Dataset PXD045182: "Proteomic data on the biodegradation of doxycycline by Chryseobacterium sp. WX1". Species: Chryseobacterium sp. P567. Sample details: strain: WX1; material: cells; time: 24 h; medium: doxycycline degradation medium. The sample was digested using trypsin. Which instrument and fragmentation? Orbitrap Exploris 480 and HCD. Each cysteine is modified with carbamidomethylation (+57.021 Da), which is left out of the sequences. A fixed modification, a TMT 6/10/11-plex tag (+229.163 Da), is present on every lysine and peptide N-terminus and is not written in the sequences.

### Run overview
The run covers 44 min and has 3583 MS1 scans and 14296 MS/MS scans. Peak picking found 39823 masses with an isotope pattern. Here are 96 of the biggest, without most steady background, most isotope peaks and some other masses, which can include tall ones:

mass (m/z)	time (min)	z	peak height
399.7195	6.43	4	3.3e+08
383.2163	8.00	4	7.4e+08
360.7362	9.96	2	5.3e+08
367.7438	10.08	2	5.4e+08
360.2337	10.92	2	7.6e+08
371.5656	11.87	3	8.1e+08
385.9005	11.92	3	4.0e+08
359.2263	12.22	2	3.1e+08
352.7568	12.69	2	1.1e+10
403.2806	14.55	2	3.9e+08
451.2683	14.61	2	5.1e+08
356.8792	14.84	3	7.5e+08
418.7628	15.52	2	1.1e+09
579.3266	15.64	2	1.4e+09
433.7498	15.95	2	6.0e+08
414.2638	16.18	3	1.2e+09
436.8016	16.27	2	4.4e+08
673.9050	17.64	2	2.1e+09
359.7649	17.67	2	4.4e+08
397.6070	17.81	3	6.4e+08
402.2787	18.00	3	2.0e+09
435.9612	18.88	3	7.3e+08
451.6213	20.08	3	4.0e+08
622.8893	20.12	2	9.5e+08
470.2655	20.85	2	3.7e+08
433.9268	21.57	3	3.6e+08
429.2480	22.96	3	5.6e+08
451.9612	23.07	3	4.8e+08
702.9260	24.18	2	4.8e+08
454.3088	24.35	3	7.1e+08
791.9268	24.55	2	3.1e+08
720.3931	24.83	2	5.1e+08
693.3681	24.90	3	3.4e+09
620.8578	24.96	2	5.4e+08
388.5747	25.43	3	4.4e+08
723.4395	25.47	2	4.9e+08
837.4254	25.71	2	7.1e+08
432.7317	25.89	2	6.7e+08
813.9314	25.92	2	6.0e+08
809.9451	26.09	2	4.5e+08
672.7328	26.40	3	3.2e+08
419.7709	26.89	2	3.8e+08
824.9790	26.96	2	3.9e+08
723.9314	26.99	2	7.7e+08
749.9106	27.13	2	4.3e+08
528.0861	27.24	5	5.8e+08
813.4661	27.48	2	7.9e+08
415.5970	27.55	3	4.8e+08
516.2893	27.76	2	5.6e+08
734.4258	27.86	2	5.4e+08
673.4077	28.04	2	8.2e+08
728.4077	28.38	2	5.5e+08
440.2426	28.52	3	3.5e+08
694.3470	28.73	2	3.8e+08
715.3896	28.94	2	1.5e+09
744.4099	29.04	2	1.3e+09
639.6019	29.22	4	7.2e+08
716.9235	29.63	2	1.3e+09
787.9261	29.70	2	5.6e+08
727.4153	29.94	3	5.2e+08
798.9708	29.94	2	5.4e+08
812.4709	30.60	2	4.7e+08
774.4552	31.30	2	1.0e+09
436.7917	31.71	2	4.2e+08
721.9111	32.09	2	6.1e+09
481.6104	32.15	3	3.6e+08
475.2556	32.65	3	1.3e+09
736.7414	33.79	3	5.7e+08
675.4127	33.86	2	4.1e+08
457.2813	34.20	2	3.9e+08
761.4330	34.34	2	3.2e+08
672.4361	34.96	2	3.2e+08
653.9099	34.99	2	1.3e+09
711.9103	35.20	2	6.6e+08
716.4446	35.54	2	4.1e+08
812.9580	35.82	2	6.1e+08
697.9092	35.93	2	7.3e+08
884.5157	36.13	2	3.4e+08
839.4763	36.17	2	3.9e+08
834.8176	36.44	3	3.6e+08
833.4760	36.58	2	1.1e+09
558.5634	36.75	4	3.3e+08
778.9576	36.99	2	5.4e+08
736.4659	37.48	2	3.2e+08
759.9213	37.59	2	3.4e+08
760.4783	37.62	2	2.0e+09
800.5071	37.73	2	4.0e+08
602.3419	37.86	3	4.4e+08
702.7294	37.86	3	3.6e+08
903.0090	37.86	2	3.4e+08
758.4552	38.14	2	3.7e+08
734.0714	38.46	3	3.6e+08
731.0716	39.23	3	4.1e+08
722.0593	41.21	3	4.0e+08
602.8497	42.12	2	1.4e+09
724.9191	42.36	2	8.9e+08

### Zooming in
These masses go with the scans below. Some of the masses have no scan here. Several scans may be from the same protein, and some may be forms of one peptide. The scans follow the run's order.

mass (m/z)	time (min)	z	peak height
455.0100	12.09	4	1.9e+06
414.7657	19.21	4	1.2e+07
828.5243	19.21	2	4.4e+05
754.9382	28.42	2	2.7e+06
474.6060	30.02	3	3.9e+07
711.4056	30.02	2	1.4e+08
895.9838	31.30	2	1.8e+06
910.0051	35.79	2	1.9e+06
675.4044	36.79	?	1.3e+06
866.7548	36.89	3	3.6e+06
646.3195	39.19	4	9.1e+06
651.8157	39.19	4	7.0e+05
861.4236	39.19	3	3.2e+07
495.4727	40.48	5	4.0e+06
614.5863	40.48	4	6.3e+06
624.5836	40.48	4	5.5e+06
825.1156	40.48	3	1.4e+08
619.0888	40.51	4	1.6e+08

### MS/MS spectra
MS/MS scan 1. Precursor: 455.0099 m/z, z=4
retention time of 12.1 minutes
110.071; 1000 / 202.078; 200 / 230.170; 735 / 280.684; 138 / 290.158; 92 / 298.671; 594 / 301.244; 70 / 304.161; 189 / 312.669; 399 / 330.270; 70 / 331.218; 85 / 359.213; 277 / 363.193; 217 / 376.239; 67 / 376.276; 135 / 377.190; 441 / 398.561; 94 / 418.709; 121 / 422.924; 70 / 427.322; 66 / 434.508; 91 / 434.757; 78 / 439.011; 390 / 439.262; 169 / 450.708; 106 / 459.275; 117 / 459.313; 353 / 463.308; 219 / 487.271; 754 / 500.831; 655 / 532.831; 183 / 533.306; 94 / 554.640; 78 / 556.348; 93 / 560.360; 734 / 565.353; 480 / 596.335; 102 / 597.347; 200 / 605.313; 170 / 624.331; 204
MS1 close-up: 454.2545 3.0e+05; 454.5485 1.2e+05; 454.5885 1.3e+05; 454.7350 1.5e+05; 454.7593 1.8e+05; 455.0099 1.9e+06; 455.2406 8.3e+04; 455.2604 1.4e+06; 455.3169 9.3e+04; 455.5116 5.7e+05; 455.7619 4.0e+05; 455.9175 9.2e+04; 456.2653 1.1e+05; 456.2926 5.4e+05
Labelled peaks:
110.07 → imm H
230.17 → whole tag
280.68 → y3^2+
312.67 → b3^2+
331.22 → a1
359.21 → b1
376.28 → y1
377.19 → b4^2+
439.01 → p-64^4+
439.26 → p-64^4+ iso1
450.71 → b5^2+
459.28 → a2
459.31 → y4^2+
463.31 → y2
487.27 → b2
500.83 → y5-64^2+
532.83 → y5^2+
560.36 → y3
565.35 → y6-64^2+
596.34 → a3
597.35 → y6^2+
624.33 → b3
Rank 1: EQHEM[Oxidation]KPSK (almost certain)

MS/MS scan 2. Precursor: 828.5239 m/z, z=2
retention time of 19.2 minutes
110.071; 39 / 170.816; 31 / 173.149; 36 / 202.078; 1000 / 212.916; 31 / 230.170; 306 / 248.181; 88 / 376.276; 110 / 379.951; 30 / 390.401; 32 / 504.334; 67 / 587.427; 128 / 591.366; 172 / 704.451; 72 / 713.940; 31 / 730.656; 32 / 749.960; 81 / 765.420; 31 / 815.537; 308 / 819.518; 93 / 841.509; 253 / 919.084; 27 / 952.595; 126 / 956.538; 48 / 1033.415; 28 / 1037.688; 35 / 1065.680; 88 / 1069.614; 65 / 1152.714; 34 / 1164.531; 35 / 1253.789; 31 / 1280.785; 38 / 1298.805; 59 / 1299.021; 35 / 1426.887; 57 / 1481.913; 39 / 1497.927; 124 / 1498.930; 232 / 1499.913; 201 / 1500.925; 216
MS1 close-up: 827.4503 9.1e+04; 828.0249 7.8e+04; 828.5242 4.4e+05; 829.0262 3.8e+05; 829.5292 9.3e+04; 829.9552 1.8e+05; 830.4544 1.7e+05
Labelled peaks:
110.07 → imm H
230.17 → whole tag
376.28 → y1
504.33 → y2
587.43 → b1
591.37 → y3
704.45 → y4
815.54 → b3
819.52 → p-18^2+
841.51 → y5
952.60 → b4
956.54 → y6
1037.69 → a5
1065.68 → b5
1069.61 → y7
1152.71 → b6
1280.79 → b7
Rank 1: KLDHISQK (almost certain)

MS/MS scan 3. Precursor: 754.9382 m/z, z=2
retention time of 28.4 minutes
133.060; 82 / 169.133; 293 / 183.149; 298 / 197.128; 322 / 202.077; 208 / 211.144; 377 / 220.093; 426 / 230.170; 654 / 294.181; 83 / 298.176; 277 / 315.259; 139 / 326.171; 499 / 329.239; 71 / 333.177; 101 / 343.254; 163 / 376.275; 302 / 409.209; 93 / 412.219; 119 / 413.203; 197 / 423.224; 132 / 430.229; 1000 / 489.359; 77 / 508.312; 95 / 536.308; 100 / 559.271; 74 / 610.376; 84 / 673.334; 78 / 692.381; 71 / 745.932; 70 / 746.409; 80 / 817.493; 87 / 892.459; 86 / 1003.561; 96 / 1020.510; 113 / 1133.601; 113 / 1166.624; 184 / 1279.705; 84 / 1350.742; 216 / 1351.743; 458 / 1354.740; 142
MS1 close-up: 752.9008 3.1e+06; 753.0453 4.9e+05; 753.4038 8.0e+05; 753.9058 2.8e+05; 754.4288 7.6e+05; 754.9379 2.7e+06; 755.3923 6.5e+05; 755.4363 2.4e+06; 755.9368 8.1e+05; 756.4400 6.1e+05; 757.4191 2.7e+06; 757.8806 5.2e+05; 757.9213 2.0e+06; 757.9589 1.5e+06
Labelled peaks:
230.17 → whole tag
315.26 → a1
343.25 → b1
376.28 → y1
489.36 → y2
692.38 → b4
745.93 → p-18^2+
817.49 → y5
892.46 → b6
1003.56 → y7
1020.51 → b7
1133.60 → b8
1166.62 → y8
Rank 1: IYGEAEQIK (highly likely)

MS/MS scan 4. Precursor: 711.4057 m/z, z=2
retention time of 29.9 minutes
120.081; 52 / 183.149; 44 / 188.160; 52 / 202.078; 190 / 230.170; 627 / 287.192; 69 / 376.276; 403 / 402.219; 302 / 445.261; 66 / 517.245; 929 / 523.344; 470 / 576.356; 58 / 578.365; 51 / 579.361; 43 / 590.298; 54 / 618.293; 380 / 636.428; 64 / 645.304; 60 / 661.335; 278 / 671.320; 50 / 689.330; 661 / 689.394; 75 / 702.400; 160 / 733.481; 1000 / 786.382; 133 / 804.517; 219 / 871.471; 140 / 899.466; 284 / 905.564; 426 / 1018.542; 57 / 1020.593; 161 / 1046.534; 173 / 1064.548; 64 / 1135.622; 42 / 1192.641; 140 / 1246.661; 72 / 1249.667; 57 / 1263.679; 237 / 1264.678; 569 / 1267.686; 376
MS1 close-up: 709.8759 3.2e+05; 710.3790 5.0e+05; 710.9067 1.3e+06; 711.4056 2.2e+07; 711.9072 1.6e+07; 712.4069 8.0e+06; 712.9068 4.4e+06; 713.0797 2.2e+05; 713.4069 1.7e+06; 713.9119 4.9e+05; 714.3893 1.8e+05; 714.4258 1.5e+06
Labelled peaks:
120.08 → imm F
230.17 → whole tag
287.19 → b1
376.28 → y1
402.22 → b2
517.25 → b3
523.34 → y2
590.30 → a4
618.29 → b4
636.43 → y3
661.34 → a5
671.32 → b5-18
689.33 → b5
702.40 → p-18^2+
733.48 → y4
786.38 → b6
804.52 → y5
871.47 → a7
899.47 → b7
905.56 → y6
1018.54 → a8
1020.59 → y7
1046.53 → b8
1135.62 → y8
Rank 1: GDDTAPIFK (almost certain)

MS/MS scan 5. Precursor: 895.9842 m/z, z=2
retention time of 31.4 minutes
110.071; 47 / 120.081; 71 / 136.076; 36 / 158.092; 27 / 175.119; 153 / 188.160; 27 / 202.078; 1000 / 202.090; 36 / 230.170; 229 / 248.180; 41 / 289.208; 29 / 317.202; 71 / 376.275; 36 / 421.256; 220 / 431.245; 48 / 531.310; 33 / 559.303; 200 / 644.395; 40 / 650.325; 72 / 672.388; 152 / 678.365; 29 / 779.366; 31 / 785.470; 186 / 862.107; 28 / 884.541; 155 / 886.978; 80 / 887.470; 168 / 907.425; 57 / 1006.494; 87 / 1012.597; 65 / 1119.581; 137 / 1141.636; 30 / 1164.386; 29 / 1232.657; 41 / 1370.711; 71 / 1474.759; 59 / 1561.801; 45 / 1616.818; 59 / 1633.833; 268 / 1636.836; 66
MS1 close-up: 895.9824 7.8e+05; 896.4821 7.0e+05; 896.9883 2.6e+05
Labelled peaks:
120.08 → imm F
158.09 → y1-17
175.12 → y1
230.17 → whole tag
289.21 → a1
317.20 → b1
421.26 → y3
431.25 → b2
531.31 → a3
559.30 → b3
644.40 → a4
650.33 → y5
672.39 → b4
779.37 → y6
785.47 → b5
884.54 → b6
886.98 → p-18^2+
887.47 → p-17^2+
907.43 → y7
1006.49 → y8
1012.60 → b7
1119.58 → y9
1141.64 → b8
1232.66 → y10
1370.71 → b10
1474.76 → y12
Rank 1: SNQILVQENDFVR (almost certain)

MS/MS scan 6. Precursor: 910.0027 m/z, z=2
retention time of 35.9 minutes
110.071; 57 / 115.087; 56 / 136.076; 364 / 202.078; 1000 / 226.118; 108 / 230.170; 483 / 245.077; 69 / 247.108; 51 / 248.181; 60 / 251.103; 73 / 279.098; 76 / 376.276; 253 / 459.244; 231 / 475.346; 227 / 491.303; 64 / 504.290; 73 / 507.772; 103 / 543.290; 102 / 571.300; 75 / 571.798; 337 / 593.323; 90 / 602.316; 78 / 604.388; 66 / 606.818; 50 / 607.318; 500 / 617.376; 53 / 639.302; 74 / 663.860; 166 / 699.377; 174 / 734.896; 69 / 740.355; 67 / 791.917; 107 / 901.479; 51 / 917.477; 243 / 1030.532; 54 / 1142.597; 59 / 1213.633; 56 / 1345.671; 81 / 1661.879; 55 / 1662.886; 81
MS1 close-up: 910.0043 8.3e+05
Labelled peaks:
230.17 → whole tag
376.28 → y1
475.35 → y2
602.32 → b3
901.48 → b6
1142.60 → b9
Rank 1: WGEEGIAGISDVK (more likely than not)

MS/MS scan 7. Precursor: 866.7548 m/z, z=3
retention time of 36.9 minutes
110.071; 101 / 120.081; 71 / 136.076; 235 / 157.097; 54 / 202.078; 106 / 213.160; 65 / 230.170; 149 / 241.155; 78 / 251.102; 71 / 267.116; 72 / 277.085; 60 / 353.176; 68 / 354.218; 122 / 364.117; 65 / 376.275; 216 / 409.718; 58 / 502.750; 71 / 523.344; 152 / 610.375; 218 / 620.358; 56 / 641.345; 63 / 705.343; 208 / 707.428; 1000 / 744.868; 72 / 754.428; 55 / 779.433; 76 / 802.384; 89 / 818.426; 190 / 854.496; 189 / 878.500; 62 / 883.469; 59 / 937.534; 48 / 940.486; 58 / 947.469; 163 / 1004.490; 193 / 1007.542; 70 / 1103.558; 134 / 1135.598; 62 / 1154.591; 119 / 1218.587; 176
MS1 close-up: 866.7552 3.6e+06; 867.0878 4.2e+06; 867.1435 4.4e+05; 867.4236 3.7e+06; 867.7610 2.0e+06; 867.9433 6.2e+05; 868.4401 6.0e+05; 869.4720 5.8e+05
Labelled peaks:
120.08 → imm F
136.08 → imm Y
157.10 → int. GV
230.17 → whole tag
251.10 → int. YS
277.09 → int. M[Oxidation]E
354.22 → y4^2+
364.12 → int. SEM[Oxidation]
376.28 → y1
523.34 → y2
610.38 → y3
641.35 → b4-64
705.34 → b4
707.43 → y4
754.43 → b5-64
818.43 → b5
854.50 → y5
883.47 → b6-64
937.53 → y6-64
947.47 → b6
1004.49 → b7
1103.56 → b8
1154.59 → b9-64
1218.59 → b9
Rank 1: AM[Oxidation]EQIEGVDYSEM[Oxidation]FPSFK (almost certain)

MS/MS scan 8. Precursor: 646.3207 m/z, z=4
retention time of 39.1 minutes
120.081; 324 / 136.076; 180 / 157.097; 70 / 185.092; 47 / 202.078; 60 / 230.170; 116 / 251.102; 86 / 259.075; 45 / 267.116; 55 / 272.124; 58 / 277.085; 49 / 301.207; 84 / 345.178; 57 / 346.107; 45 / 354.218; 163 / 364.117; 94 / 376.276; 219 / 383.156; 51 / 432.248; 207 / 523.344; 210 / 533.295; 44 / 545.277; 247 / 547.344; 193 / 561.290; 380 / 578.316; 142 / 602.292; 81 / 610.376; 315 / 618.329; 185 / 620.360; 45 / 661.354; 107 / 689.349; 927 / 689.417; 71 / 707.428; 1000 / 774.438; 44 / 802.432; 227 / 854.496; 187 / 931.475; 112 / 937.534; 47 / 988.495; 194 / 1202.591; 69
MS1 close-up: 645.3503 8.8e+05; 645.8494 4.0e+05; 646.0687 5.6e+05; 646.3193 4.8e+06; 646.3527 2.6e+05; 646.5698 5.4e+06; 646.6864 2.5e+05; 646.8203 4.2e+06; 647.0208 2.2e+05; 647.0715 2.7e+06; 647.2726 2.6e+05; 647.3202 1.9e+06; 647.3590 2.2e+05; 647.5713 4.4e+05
Compared with scan 7, this peptide measures about 15.99 Da lighter. Recurring here: scan 7's y1, y2, y3, y4, y4^2+ and y5. Shifted by that mass: scan 7's b4 to 689.35, b5 to 802.43, b6 to 931.48, b7 to 988.50, b9 to 1202.59.
Labelled peaks:
120.08 → imm F
136.08 → imm Y
157.10 → int. GV
185.09 → int. PS
230.17 → whole tag
251.10 → int. YS
259.08 → int. EM[Oxidation]-18
272.12 → int. GVD
277.09 → int. EM[Oxidation]
301.21 → b1
346.11 → int. SEM[Oxidation]-18
354.22 → y4^2+
364.12 → int. SEM[Oxidation]
376.28 → y1
432.25 → b2
523.34 → y2
533.30 → a3
561.29 → b3
610.38 → y3
661.35 → a4
689.35 → b4
689.42 → y4-18
707.43 → y4
774.44 → a5
802.43 → b5
854.50 → y5
931.48 → b6
937.53 → y6-64
988.50 → b7
1202.59 → b9
Rank 1: AMEQIEGVDYSEM[Oxidation]FPSFK (almost certain)

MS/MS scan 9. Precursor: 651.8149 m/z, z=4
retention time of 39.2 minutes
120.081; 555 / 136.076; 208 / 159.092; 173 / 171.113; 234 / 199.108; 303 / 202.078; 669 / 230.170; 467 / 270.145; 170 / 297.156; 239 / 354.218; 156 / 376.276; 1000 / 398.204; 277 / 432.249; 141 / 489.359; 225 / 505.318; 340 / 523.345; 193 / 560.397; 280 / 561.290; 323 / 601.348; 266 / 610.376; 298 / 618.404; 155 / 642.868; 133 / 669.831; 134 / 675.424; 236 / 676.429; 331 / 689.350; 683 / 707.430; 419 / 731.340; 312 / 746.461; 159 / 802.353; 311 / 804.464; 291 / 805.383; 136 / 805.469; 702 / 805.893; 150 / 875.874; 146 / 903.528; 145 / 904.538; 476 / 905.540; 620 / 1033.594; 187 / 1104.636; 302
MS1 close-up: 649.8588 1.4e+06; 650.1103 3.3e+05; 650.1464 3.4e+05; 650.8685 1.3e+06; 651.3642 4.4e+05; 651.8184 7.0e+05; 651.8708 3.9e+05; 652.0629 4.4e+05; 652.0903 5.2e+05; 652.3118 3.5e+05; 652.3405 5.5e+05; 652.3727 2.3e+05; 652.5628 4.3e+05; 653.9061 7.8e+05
Labelled peaks:
120.08 → imm F
136.08 → imm Y
230.17 → whole tag
354.22 → y4^2+
376.28 → y1
432.25 → b2
523.35 → y2
561.29 → b3
610.38 → y3
689.35 → b4
707.43 → y4
Rank 1: AMEQIEGVDYSEM[Oxidation]FPSFK and a sodium ion in place of a proton (+21.982 Da), position not fixed by the fragments (about even)

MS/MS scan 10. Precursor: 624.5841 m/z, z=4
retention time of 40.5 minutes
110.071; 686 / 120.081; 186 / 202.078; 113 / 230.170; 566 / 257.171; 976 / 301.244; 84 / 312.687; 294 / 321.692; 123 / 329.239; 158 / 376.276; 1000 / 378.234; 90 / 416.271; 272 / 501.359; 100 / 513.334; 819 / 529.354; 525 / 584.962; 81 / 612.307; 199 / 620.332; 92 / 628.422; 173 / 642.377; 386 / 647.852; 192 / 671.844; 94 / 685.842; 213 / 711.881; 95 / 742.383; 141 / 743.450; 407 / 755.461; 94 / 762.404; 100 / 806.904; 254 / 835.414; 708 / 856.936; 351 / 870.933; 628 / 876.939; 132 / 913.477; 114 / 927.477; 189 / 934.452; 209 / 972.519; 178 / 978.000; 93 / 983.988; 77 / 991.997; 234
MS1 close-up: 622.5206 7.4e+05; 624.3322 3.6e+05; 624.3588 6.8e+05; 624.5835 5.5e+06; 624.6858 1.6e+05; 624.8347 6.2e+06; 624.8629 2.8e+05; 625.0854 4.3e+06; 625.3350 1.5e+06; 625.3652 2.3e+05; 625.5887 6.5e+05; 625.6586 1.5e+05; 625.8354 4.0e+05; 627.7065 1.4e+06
Labelled peaks:
110.07 → imm H
120.08 → imm F
230.17 → whole tag
257.17 → y2^2+
301.24 → a1
312.69 → y3-18^2+
321.69 → y3^2+
329.24 → b1
376.28 → y1
378.23 → y4^2+
416.27 → b2
501.36 → a3
513.33 → y2
529.35 → b3
584.96 → y14^3+
620.33 → p-17^4+
628.42 → b4
642.38 → y3
647.85 → y9^2+
711.88 → y10^2+
743.45 → b5
755.46 → y4
762.40 → y11^2+
876.94 → y14^2+
934.45 → y15^2+
972.52 → b8
983.99 → y16^2+
Rank 1: VSIVDGGDTQFLEGALEHK with a sodium ion in place of a proton (+21.982 Da); the site is not settled (highly likely)

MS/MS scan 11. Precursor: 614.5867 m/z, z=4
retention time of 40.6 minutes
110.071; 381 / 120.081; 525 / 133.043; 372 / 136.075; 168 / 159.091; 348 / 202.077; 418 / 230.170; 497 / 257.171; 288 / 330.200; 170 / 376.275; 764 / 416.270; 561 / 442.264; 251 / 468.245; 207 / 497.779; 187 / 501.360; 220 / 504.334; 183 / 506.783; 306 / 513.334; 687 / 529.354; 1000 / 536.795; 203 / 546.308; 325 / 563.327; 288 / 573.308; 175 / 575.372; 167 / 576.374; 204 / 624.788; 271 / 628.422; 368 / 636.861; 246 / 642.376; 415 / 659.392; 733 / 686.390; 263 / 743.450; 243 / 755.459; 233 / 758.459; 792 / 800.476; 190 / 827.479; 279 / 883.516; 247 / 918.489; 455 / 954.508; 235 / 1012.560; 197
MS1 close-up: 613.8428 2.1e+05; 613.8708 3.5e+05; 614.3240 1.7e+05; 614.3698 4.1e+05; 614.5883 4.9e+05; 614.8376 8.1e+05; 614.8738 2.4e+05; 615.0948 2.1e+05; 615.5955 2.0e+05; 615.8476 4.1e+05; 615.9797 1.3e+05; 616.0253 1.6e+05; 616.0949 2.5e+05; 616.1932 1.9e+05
Compared with scan 10, this peptide measures about 39.99 Da lighter. Shared peaks include that scan's b3, b4, b5, y1, y2, y2^2+, y3 and y4.
Labelled peaks:
110.07 → imm H
120.08 → imm F
230.17 → whole tag
257.17 → y2^2+
376.28 → y1
416.27 → b2
442.26 → y6^2+
497.78 → y7-18^2+
501.36 → a3
506.78 → y7^2+
513.33 → y2
529.35 → b3
563.33 → y8^2+
628.42 → b4
636.86 → y9^2+
642.38 → y3
743.45 → b5
755.46 → y4
800.48 → b6
883.52 → y6
954.51 → b8
1012.56 → y7
Rank 1: VSIVDGGD[Dehydrated]TQFLEGALEHK (more likely than not) or VSIVDGGDT[Dehydrated]QFLEGALEHK (less likely)
Same sequence; the site is what is uncertain.

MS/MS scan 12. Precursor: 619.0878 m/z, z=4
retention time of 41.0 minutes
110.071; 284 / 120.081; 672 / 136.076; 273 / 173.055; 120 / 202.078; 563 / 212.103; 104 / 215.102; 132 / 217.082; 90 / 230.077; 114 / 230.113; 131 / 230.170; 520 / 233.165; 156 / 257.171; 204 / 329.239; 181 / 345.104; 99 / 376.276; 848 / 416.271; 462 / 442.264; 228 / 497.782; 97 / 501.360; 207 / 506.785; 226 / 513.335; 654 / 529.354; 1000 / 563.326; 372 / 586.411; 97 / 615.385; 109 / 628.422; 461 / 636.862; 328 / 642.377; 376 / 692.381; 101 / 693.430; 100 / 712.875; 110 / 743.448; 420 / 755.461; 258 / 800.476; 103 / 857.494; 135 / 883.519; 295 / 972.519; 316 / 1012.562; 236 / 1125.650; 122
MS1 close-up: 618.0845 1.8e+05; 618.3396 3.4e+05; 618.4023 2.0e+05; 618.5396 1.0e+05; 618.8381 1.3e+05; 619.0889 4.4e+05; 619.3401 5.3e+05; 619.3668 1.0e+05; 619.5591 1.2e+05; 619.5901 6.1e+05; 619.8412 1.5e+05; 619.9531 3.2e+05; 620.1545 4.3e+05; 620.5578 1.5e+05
Compared with scan 10, this peptide measures about 21.99 Da lighter. Recurring here: scan 10's b4, b5, b8, y1, y2, y2^2+, y3 and y4. Shifted by that mass, divided by the ion's charge: scan 10's y9^2+ to 636.86.
Labelled peaks:
110.07 → imm H
120.08 → imm F
173.06 → int. DG
212.10 → int. TQ-18
215.10 → int. VD
217.08 → int. DT
230.08 → int. DGG
230.11 → int. TQ
230.17 → whole tag
257.17 → y2^2+
329.24 → b1
345.10 → int. DGGD
376.28 → y1
416.27 → b2
442.26 → y6^2+
497.78 → y7-18^2+
501.36 → a3
506.79 → y7^2+
513.34 → y2
529.35 → b3
563.33 → y8^2+
628.42 → b4
636.86 → y9^2+
642.38 → y3
692.38 → y10-17^2+
743.45 → b5
755.46 → y4
800.48 → b6
857.49 → b7
883.52 → y6
972.52 → b8
1012.56 → y7
1125.65 → y8
Rank 1: VSIVDGGDTQFLEGALEHK (almost certain)

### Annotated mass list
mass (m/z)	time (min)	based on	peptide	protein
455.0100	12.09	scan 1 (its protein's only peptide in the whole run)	EQHEM[Oxidation]KPSK	Uncharacterized protein (A0A411DRA6) (rests on one peptide)
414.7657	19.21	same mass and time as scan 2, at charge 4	KLDHISQK	Leucyl aminopeptidase family protein (A0A411DL26)
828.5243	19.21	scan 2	KLDHISQK	Leucyl aminopeptidase family protein (A0A411DL26)
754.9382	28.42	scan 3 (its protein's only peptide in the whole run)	IYGEAEQIK	Glycine betaine ABC transporter substrate-binding protein (A0A411DQC5) (rests on one peptide)
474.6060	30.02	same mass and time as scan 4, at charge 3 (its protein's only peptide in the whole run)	GDDTAPIFK	Glutathione peroxidase (A0A2P1DVY3) (rests on one peptide)
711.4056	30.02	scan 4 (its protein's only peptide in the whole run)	GDDTAPIFK	Glutathione peroxidase (A0A2P1DVY3) (rests on one peptide)
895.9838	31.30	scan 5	SNQILVQENDFVR	rpoC
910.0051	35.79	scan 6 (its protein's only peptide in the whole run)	WGEEGIAGISDVK (uncertain)	Glucosidase (A0A411DNE7), if the peptide is right (rests on one peptide)
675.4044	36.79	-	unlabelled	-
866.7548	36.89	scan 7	AM[Oxidation]EQIEGVDYSEM[Oxidation]FPSFK	rplJ
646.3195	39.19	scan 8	AMEQIEGVDYSEM[Oxidation]FPSFK	rplJ
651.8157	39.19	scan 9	AMEQIEGVDYSEM[Oxidation]FPSFK, carrying a sodium ion in place of a proton (+21.982 Da) at an undetermined site (only a guess)	rplJ, if the peptide is right
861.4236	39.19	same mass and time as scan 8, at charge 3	AMEQIEGVDYSEM[Oxidation]FPSFK	rplJ
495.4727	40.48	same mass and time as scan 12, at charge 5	VSIVDGGDTQFLEGALEHK	rpoC
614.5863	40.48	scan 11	VSIVDGGD[Dehydrated]TQFLEGALEHK (site uncertain)	rpoC
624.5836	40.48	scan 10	VSIVDGGDTQFLEGALEHK with a sodium ion in place of a proton (+21.982 Da); the site is not settled	rpoC
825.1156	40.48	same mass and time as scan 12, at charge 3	VSIVDGGDTQFLEGALEHK	rpoC
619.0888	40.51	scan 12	VSIVDGGDTQFLEGALEHK	rpoC

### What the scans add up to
- Scans 5, 10, 11 and 12: 2 peptides of DNA-directed RNA polymerase subunit beta' (rpoC, A0A411DI51, Chryseobacterium indologenes). These scans cover residues 1192-1204 and 1263-1281 of its 1421 residues.